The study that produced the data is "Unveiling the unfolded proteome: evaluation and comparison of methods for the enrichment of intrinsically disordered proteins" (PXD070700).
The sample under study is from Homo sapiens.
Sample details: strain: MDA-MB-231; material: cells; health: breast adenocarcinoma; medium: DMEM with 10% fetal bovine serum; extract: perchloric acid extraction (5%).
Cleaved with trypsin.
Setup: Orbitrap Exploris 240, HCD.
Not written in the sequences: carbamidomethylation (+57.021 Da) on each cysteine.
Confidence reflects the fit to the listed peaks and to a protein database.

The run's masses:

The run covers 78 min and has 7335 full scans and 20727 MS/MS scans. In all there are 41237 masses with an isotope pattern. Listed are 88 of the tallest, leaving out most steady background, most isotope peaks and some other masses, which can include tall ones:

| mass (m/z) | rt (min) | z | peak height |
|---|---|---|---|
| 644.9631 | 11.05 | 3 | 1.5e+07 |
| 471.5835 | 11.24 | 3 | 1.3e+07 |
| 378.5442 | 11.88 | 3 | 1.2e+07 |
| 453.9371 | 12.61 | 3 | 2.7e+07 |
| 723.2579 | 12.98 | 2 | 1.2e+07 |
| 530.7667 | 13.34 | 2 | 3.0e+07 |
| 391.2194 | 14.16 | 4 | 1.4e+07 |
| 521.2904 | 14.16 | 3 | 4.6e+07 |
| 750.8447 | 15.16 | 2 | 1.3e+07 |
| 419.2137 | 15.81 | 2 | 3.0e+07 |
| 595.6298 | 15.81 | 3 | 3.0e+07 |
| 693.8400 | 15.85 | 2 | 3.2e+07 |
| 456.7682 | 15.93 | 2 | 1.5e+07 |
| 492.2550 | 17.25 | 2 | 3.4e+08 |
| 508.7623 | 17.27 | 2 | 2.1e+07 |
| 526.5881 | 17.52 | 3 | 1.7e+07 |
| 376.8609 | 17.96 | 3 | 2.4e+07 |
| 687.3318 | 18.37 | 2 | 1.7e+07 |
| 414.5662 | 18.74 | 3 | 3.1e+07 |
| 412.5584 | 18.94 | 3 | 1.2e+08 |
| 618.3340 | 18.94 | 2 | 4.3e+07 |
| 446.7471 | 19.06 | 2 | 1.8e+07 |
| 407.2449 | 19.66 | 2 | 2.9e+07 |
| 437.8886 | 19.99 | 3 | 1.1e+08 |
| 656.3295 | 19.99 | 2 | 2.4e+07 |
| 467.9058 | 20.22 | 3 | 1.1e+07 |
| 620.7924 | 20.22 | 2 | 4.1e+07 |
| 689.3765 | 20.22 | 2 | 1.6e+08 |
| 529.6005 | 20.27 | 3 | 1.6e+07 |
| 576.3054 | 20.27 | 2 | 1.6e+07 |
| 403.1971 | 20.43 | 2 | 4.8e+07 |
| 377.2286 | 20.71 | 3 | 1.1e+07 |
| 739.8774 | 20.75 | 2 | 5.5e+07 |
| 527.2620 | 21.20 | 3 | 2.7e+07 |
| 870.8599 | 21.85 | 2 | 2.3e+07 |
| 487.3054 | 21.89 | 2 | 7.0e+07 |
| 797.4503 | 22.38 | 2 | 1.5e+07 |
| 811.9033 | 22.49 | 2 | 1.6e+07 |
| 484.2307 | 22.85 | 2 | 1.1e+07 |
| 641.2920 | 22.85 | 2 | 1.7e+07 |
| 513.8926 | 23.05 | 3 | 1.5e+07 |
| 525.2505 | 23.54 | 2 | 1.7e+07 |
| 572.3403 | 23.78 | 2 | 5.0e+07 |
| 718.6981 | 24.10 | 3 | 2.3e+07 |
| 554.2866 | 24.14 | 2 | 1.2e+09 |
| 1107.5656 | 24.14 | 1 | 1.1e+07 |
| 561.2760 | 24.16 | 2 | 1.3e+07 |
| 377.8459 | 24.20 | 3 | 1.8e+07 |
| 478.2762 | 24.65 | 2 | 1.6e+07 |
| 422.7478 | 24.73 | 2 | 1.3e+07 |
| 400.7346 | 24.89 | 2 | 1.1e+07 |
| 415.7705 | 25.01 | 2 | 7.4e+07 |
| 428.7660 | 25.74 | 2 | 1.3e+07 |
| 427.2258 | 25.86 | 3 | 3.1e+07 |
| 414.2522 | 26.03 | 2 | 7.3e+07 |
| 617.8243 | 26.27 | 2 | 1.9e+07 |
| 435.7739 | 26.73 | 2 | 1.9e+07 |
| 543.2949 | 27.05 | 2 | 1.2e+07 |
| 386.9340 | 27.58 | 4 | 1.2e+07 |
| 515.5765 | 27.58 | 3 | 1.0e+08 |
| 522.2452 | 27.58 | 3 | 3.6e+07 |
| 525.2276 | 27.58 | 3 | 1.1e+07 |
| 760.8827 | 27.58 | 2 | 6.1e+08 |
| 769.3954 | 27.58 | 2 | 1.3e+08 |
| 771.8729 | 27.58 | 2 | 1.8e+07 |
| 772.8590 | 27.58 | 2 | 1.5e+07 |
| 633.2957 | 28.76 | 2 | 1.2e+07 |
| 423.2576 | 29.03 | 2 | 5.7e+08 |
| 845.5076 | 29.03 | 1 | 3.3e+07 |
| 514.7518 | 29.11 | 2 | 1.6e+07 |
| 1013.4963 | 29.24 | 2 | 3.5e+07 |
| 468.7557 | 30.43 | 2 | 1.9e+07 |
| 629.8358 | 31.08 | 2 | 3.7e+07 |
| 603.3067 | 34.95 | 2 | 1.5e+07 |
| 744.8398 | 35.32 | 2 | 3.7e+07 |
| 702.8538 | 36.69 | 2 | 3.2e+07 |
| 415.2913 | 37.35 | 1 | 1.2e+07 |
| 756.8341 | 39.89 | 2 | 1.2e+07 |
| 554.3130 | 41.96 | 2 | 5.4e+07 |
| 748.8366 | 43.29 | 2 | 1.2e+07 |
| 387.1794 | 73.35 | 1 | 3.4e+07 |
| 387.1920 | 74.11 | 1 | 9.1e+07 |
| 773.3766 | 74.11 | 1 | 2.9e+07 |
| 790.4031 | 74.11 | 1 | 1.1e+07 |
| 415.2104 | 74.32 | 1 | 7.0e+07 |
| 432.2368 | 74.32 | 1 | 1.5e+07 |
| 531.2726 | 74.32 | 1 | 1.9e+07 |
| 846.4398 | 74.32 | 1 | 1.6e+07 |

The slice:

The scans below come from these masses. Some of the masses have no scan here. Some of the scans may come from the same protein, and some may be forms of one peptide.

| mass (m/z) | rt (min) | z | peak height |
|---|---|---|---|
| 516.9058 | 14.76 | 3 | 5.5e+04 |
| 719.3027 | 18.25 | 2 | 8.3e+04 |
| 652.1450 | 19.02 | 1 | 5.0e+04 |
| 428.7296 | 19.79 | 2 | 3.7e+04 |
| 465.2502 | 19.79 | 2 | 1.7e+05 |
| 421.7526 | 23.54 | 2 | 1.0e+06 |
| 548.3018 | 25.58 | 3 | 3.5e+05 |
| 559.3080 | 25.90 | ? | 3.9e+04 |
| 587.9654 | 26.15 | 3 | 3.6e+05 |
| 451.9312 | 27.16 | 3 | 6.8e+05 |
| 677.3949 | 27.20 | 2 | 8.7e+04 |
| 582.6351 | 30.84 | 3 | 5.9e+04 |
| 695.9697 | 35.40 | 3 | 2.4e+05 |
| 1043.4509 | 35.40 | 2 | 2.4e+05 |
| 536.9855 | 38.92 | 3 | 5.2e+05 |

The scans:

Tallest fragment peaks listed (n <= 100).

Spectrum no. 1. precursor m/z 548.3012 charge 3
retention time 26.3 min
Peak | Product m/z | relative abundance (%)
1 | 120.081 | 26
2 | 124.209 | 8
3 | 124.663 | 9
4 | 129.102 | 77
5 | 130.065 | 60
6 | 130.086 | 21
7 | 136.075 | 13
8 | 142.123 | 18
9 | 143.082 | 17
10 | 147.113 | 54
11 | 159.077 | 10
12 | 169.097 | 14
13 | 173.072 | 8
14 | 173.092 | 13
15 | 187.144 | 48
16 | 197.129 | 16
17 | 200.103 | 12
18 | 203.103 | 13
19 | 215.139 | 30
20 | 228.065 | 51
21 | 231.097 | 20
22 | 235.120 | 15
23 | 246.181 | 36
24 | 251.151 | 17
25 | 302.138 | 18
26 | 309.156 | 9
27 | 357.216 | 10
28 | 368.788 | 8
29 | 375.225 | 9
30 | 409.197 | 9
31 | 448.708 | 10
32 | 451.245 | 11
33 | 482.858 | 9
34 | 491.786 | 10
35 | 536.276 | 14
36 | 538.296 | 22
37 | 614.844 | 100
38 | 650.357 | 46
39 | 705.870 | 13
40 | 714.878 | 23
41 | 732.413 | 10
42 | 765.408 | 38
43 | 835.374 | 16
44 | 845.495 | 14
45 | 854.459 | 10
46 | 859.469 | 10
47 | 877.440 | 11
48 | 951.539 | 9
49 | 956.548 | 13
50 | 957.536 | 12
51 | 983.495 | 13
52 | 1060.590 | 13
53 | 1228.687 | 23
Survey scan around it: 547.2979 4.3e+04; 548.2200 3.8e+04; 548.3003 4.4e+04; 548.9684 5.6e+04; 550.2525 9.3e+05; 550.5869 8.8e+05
Likeliest peptide: ITEAPASEKEIVEVK (prob. 99%)
Protein: High mobility group nucleosome-binding domain-containing protein 5 (HMGN5, P82970)
Peak assignments:
y1-18: 129.10
y1-17: 130.09
y1: 147.11
int(AS): 159.08
int(AP): 169.10
a2: 187.14
b2-18: 197.13
int(TE-28): 203.10
b2: 215.14
int(TE): 231.10
y2: 246.18
y3-18: 357.22
y3: 375.23
y11^2: 614.84
y12^2: 650.36
y13^2: 714.88
y14^2: 765.41
y9: 1060.59
y11: 1228.69

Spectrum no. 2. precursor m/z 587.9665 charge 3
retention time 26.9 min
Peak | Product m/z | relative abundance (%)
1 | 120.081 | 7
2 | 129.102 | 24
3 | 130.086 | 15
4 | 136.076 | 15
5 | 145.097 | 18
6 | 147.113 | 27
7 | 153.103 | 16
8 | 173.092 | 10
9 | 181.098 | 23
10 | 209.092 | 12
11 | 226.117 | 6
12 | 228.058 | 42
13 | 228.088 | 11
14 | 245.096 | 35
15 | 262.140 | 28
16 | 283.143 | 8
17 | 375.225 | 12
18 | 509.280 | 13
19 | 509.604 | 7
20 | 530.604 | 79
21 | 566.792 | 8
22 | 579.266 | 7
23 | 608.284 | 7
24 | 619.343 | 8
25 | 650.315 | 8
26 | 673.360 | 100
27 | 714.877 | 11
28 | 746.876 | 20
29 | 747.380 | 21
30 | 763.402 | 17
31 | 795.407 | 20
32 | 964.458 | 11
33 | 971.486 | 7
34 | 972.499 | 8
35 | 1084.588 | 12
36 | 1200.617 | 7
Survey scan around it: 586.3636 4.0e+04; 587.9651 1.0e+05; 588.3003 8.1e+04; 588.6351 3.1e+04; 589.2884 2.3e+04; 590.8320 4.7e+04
Likeliest peptide: ATPM[Oxidation]PSRPSTTPFIDK (prob. 90%)
Protein: Microtubule-associated protein 4 (MAP4, P27816)
Peak assignments:
imm(F): 120.08
y1-18: 129.10
y1-17: 130.09
a2: 145.10
y1: 147.11
b2: 173.09
y2: 262.14
y3: 375.23
y14^3: 530.60
y5: 619.34
y12^2: 673.36
y13-64^2: 714.88
y13^2: 746.88
y13^2 isotope: 747.38
y14-64^2: 763.40
y14^2: 795.41

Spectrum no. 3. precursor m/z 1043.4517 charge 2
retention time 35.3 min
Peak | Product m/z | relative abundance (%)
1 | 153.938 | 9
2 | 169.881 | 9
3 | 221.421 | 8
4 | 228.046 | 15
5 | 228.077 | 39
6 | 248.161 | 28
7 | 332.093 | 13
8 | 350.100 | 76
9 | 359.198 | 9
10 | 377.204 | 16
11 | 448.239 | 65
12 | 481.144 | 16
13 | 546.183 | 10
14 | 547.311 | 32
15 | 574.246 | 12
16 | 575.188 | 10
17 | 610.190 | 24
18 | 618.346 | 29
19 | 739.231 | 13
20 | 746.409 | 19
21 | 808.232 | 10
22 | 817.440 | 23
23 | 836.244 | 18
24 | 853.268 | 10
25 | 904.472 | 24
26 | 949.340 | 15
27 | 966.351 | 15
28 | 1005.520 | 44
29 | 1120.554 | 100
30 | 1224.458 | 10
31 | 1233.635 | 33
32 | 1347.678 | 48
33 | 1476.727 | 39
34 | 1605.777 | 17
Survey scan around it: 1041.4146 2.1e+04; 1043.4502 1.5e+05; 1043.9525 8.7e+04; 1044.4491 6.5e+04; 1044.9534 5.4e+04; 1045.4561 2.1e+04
Likeliest peptide: SDM[Oxidation]MEENIDTSAQAVAETK (prob. 99%)
Protein: High mobility group nucleosome-binding domain-containing protein 5 (HMGN5, P82970)
Peak assignments:
y2: 248.16
b3-18: 332.09
b3: 350.10
y3-18: 359.20
y3: 377.20
y4: 448.24
b4: 481.14
y5: 547.31
b5: 610.19
y6: 618.35
b6: 739.23
y7: 746.41
y8: 817.44
b7-17: 836.24
b7: 853.27
y9: 904.47
b8-17: 949.34
b8: 966.35
y10: 1005.52
y11: 1120.55
y12: 1233.64
y13: 1347.68
y14: 1476.73
y15: 1605.78

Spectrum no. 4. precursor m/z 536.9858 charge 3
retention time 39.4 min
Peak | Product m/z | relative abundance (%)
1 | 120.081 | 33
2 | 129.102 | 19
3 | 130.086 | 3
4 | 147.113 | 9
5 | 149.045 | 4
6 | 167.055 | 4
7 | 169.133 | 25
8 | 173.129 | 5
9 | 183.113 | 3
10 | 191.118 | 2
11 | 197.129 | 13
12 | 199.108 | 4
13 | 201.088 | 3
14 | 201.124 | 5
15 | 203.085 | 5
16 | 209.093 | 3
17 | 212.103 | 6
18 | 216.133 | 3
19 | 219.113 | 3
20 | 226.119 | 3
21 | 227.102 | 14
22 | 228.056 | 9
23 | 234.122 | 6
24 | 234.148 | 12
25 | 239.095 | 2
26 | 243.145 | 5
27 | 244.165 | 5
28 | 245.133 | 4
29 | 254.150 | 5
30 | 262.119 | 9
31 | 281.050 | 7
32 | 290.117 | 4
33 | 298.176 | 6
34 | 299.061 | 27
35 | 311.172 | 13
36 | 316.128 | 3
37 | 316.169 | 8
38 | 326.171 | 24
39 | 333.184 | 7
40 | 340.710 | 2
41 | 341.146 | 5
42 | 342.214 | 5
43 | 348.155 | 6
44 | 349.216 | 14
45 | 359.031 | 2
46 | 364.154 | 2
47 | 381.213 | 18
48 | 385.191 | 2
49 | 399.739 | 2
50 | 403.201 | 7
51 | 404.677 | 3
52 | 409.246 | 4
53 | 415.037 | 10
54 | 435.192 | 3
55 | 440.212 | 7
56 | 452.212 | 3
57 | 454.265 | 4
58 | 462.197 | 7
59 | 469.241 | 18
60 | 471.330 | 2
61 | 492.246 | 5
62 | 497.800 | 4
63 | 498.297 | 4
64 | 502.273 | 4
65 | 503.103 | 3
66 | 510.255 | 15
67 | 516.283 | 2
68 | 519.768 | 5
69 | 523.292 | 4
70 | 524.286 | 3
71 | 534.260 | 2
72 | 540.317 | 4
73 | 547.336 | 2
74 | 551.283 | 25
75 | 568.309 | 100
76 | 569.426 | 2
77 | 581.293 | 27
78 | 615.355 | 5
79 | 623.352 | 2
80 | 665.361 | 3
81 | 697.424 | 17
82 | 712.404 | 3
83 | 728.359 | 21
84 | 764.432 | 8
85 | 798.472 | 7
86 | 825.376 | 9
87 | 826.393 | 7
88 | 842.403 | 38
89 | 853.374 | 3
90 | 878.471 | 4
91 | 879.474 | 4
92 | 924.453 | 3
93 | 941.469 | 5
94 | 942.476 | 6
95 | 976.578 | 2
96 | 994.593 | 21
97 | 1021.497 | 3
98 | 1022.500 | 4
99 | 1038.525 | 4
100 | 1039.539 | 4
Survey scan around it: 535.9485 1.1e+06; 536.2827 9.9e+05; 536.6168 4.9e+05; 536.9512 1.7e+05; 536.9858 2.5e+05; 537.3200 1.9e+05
Likeliest peptide: LSAMLVPVTPEVKPK (prob. 90%)
Protein: High mobility group nucleosome-binding domain-containing protein 5 (HMGN5, P82970)
Peak assignments:
y1-18: 129.10
y1-17: 130.09
y1: 147.11
a2: 173.13
b2-18: 183.11
b2: 201.12
y2: 244.17
b3-18: 254.15
y6^2: 349.22
b4-18: 385.19
y7^2: 399.74
b4: 403.20
y4: 471.33
y9^2: 497.80
y9^2 isotope: 498.30
b5: 516.28
y10^2: 547.34
b6: 615.36
y6: 697.42
b7: 712.40
y7: 798.47
y9-18: 976.58
y9: 994.59
Likely interfering peptide: KNPEVPVNFAEFSK/3 at m/z 535.95, with b2 243.15, y3 381.21, b4 469.24, y4 510.26, b5 568.31, y5 581.29, b6 665.36, y6 728.36, b7 764.43, y7 842.40, b8 878.47, y8 941.47, y9 1038.53

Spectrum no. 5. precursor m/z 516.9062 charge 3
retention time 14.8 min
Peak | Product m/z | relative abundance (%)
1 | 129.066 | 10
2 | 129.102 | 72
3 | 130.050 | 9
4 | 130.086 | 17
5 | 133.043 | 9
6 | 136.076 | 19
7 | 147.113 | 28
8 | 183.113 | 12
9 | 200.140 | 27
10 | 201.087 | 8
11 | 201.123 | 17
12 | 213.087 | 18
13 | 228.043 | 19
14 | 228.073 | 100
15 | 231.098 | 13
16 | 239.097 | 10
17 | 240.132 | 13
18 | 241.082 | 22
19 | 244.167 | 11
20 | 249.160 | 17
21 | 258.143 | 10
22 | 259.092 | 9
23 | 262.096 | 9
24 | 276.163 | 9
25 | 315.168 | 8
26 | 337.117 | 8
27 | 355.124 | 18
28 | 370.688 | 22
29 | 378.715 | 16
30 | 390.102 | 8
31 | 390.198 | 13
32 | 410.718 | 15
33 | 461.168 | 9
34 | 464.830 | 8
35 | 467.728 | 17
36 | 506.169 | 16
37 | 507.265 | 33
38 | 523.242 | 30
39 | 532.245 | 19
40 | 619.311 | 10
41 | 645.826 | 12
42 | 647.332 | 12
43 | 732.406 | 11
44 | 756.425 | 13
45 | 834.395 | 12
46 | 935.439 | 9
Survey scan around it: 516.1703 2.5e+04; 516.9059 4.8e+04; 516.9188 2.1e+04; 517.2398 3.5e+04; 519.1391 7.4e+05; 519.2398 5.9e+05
Likeliest peptide: EENIEDATEKGGEK (prob. 90%)
Protein: High mobility group nucleosome-binding domain-containing protein 5 (HMGN5, P82970)
Peak assignments:
y1-18: 129.10
y1-17: 130.09
y1: 147.11
a2: 231.10
b2-18: 241.08
y2-18: 258.14
b2: 259.09
y3-18: 315.17
b3-18: 355.12
y4: 390.20
y9^2: 467.73
y10-18^2: 523.24
y10^2: 532.25
y6: 647.33

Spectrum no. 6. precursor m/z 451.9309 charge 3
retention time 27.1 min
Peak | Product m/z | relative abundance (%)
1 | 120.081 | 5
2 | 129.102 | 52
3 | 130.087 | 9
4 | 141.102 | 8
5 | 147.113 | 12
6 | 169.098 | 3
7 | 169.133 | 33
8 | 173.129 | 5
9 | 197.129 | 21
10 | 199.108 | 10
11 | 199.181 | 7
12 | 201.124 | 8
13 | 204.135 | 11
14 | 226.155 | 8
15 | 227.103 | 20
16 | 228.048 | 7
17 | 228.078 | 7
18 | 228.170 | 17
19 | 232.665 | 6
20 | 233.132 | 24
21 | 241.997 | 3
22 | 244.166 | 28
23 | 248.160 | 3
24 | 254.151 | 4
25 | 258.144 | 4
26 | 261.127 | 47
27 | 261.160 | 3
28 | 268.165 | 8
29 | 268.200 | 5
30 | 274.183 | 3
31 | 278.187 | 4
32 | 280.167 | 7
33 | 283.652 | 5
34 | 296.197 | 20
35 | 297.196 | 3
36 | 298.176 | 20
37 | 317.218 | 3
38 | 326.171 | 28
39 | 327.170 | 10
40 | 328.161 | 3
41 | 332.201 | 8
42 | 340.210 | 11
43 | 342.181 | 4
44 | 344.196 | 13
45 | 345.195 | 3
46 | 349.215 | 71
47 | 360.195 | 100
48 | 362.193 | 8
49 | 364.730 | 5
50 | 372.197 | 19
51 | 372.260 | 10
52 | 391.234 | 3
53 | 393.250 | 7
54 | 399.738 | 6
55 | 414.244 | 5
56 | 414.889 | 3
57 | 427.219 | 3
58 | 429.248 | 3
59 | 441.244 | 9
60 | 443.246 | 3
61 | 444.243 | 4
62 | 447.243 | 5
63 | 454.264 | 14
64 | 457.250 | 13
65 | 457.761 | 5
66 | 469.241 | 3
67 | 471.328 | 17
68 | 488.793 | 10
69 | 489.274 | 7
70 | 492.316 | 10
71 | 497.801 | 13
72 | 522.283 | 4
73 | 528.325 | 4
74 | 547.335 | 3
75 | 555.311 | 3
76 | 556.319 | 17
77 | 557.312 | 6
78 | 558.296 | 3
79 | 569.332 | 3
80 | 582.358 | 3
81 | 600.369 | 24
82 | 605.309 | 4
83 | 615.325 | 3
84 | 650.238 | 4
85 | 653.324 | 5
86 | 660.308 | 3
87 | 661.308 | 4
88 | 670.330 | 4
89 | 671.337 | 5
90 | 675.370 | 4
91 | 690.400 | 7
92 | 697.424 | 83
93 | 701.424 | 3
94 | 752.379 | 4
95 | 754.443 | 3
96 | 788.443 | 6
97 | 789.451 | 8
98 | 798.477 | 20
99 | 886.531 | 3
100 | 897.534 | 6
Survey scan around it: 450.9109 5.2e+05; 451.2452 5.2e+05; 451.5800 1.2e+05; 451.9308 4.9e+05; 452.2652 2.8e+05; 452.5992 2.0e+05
Compared with scan 4, this peptide measures about 255.16 Da lighter. Shared peaks include that scan's y2, y4, y6, y6^2, y7, y7^2, y9^2 and y10^2. Shifted by that mass: scan 4's b6 to 360.20 (b3 here), b7 to 457.25 (b4 here).
Likeliest peptide: M[Oxidation]LVPVTPEVKPK (prob. 99%)
Protein: High mobility group nucleosome-binding domain-containing protein 5 (HMGN5, P82970)
Peak assignments:
y1-18: 129.10
y1-17: 130.09
y1: 147.11
int(VT-28): 173.13
b2-64: 197.13
int(TP): 199.11
int(VT): 201.12
y2-18: 226.16
int(PE): 227.10
int(VK): 228.17
a2: 233.13
y2: 244.17
b2: 261.13
int(PVT-18): 280.17
b3-64: 296.20
int(PVT): 298.18
int(PEV): 326.17
a3: 332.20
y6-18^2: 340.21
b3-18: 342.18
y6^2: 349.22
b3: 360.20
y3: 372.26
b4-64: 393.25
y7^2: 399.74
int(VTPE): 427.22
int(PEVK): 454.26
b4: 457.25
y4: 471.33
y9-18^2: 488.79
b5-64: 492.32
y9^2: 497.80
a5: 528.33
y10^2: 547.34
b5: 556.32
y5-18: 582.36
y5: 600.37
y6: 697.42
y7: 798.48
y8: 897.53

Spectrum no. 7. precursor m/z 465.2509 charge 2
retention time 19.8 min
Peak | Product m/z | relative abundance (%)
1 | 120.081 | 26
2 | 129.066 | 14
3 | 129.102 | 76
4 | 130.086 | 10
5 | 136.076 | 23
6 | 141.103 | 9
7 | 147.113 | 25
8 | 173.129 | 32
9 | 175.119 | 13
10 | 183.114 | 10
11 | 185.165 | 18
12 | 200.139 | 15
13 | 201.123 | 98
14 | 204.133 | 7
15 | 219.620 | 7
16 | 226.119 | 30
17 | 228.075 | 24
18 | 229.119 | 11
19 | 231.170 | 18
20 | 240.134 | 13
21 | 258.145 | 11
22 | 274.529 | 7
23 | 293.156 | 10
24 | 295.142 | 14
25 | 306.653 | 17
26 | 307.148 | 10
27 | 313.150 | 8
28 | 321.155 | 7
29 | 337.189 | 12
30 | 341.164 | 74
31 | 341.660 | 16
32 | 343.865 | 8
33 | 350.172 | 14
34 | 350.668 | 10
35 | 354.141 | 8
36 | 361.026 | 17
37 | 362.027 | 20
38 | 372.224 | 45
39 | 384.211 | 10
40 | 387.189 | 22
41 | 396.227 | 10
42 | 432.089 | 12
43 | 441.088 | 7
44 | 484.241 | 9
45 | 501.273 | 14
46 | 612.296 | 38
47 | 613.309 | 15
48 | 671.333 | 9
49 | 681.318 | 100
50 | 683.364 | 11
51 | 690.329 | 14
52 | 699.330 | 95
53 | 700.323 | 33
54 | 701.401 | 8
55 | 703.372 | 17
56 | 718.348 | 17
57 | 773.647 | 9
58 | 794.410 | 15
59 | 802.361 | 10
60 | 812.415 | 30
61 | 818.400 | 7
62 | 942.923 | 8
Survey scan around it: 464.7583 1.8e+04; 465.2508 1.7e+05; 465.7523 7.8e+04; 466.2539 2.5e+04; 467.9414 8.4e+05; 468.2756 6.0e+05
Likeliest peptide: KEEPQSIV (prob. 99%)
Protein: High mobility group nucleosome-binding domain-containing protein 5 (HMGN5, P82970)
Peak assignments:
y2: 231.17
b2-18: 240.13
b2: 258.15
int(PQS-18): 295.14
b5^2: 306.65
int(PQS): 313.15
b6-18^2: 341.16
b6-17^2: 341.66
b6^2: 350.17
b3: 387.19
b4: 484.24
b5: 612.30
a6: 671.33
b6-18: 681.32
b6: 699.33
b7-18: 794.41
b7: 812.42

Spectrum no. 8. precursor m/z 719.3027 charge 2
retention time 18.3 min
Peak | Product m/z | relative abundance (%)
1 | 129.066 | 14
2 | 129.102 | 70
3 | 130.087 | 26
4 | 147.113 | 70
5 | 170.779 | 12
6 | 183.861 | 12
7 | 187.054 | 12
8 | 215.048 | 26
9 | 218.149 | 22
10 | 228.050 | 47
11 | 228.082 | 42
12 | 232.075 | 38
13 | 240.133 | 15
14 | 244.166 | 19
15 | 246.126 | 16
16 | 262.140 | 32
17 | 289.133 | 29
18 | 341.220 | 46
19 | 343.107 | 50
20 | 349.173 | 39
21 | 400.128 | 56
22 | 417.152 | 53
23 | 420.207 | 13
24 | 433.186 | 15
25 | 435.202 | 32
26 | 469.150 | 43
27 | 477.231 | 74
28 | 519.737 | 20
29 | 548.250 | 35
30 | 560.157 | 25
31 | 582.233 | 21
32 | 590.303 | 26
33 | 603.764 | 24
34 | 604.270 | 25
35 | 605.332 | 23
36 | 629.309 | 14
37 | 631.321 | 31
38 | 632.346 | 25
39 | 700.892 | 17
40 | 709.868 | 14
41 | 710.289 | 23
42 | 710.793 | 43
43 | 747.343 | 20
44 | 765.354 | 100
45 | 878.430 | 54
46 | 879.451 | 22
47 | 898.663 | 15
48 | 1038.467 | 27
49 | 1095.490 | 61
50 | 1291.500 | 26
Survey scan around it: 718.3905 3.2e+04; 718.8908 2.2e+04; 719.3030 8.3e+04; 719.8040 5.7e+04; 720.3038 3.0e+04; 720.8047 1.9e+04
Likeliest peptide: CAQ[Ammonia-loss]GCICKGASDK (prob. 75%); else none of these (prob. 25%)
Protein: Metallothionein-2 (MT2A, P02795), if the peptide is right
Peak assignments:
int(GA): 129.07
y1-18: 129.10
y1-17: 130.09
y1: 147.11
b2: 232.08
y2: 262.14
int(CK): 289.13
b3: 343.11
y3: 349.17
b4: 400.13
y4: 420.21
y5: 477.23
y9^2: 519.74
y10^2: 548.25
b5: 560.16
y11^2: 603.76
y11^2 isotope: 604.27
y6: 605.33
p-18^2: 710.29
p-17^2: 710.79
y7-18: 747.34
y7: 765.35
y8: 878.43
y9: 1038.47
y10: 1095.49
b12: 1291.50

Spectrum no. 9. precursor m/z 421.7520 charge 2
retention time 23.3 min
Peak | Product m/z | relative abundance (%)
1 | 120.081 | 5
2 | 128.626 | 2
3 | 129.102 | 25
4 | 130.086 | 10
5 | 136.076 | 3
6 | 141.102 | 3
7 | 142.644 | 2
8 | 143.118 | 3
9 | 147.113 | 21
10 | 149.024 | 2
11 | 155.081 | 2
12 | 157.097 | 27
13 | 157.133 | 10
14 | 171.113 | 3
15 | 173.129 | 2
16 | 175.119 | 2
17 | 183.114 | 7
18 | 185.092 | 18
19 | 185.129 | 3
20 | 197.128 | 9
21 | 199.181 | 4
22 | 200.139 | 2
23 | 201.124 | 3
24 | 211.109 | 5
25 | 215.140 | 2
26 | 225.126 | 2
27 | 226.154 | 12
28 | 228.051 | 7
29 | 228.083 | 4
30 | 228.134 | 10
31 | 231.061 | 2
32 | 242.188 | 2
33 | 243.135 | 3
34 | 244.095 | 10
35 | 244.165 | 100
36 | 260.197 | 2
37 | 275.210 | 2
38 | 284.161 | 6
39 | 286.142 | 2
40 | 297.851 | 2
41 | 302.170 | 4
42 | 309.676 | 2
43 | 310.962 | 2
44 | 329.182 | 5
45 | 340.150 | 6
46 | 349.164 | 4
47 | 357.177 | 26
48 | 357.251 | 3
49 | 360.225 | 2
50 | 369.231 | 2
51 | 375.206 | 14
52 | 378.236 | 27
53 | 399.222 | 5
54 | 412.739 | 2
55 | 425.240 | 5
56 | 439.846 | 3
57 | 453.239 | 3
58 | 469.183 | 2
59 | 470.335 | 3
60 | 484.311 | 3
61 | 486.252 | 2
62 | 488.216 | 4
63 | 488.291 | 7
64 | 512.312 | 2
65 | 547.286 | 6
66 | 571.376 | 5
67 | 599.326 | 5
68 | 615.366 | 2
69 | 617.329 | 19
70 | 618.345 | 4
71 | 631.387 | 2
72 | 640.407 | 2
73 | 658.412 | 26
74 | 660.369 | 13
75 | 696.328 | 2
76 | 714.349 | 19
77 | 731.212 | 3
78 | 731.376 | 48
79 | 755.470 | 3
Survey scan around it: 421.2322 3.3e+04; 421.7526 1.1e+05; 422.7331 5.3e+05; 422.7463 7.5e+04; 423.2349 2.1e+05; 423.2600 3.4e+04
Likeliest peptide: SPSTLLPK (prob. 99%)
Protein: Microtubule-associated protein 4 (MAP4, P27816)
Peak assignments:
y1-18: 129.10
y1-17: 130.09
y1: 147.11
a2: 157.10
b2: 185.09
y2-18: 226.15
y2: 244.17
int(STL-18): 284.16
int(PST): 286.14
int(STL): 302.17
y3: 357.25
y7-18^2: 369.23
y7^2: 378.24
int(PSTL): 399.22
y4: 470.34
b5: 486.25
y5: 571.38
y6-18: 640.41
y6: 658.41
y7: 755.47

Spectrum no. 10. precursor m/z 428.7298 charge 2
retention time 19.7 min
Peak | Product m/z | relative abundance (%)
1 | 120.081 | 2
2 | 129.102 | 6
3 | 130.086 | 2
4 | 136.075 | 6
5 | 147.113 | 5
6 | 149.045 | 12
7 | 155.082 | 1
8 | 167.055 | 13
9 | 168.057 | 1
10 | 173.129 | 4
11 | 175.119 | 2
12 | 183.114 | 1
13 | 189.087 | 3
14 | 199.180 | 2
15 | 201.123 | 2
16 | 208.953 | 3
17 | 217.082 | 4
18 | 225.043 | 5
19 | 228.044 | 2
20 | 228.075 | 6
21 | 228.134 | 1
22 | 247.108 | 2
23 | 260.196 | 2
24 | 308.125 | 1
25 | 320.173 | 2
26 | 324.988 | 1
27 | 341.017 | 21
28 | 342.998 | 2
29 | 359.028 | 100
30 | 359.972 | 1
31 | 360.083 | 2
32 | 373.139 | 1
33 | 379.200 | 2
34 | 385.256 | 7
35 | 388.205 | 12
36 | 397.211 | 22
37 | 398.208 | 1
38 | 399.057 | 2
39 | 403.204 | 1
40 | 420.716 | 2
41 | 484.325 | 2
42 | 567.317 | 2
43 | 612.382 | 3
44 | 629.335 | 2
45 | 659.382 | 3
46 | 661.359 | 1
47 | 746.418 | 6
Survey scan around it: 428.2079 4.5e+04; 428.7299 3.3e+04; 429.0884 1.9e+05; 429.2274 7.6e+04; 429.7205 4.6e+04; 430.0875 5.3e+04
Likeliest peptide: DEQVPIR (prob. 90%)
Protein: Solute carrier family 52, riboflavin transporter, member 2 (SLC52A2, Q9HAB3)
Peak assignments:
y1: 175.12
a2: 217.08
b3: 373.14
y3: 385.26
y4: 484.33
y5: 612.38

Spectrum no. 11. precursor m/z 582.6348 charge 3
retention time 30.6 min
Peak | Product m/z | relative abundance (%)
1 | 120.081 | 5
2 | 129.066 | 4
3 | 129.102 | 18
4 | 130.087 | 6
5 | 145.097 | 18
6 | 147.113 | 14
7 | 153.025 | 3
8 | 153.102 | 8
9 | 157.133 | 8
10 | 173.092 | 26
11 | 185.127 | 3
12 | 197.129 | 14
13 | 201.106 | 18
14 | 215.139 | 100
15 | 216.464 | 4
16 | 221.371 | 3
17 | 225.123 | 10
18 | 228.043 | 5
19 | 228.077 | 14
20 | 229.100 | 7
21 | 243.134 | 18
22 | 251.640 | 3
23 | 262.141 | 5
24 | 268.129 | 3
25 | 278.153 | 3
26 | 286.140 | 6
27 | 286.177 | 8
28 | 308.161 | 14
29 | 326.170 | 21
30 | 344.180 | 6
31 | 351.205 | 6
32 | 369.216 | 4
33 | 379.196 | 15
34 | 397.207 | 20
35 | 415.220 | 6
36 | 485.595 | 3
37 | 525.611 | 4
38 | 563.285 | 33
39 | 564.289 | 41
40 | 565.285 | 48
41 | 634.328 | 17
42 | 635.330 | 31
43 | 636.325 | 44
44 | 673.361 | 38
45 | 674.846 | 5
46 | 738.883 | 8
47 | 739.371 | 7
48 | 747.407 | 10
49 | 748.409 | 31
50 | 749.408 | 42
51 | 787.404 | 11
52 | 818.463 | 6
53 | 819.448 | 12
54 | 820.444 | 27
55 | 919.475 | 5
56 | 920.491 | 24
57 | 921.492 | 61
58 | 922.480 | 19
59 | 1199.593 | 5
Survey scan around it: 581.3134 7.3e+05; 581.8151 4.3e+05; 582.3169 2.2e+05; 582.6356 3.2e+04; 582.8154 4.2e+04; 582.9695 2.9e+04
Relative to scan 2, this peptide measures about 16.00 Da lighter. The peaks in common include that scan's b2, y1, y2 and y12^2. Moved by the same mass, divided by the ion's charge: that scan's y13^2 to 738.88, y14^2 to 787.40.
Likeliest peptide: ATPMPSRPSTTPFIDK (prob. 90%)
Protein: Microtubule-associated protein 4 (MAP4, P27816)
Peak assignments:
imm(F): 120.08
y1-18: 129.10
y1-17: 130.09
a2: 145.10
y1: 147.11
b2: 173.09
y2: 262.14
b11^2: 564.29
y12^2: 673.36
y13^2: 738.88
y14^2: 787.40
Likely interfering peptide: EITALAPSTMK/2 at m/z 581.31, with b2 243.13, y2 278.15, b3 344.18, b4 415.22, y5 563.29, y6 634.33, y7 747.41

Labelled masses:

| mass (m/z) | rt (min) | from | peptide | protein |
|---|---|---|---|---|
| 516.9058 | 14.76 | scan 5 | EENIEDATEKGGEK | HMGN5 |
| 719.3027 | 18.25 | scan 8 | CAQ[Ammonia-loss]GCICKGASDK (uncertain) | MT2A, if the peptide is right |
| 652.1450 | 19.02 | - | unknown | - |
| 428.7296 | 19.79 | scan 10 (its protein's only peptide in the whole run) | DEQVPIR | SLC52A2 (rests on one peptide) |
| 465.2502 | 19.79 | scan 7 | KEEPQSIV | HMGN5 |
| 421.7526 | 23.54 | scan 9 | SPSTLLPK | MAP4 |
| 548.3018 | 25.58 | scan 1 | ITEAPASEKEIVEVK | HMGN5 |
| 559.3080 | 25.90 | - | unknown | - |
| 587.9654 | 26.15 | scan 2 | ATPM[Oxidation]PSRPSTTPFIDK | MAP4 |
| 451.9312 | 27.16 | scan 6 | M[Oxidation]LVPVTPEVKPK | HMGN5 |
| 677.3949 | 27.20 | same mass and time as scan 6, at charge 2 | M[Oxidation]LVPVTPEVKPK | HMGN5 |
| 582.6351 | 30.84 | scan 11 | ATPMPSRPSTTPFIDK | MAP4 |
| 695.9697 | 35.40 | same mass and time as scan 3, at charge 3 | SDM[Oxidation]MEENIDTSAQAVAETK | HMGN5 |
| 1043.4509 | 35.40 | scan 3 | SDM[Oxidation]MEENIDTSAQAVAETK | HMGN5 |
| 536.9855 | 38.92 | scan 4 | LSAMLVPVTPEVKPK | HMGN5 |

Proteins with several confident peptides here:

- Scans 1, 3, 4, 5, 6 and 7: 6 peptides of High mobility group nucleosome-binding domain-containing protein 5 (HMGN5, P82970). These scans cover residues 23-37, 49-67, 87-115 and 275-282 of its 282 residues.
- Scans 2, 9 and 11: 2 peptides of Microtubule-associated protein 4 (MAP4, P27816). These scans cover residues 825-832 and 891-906 of its 1152 residues.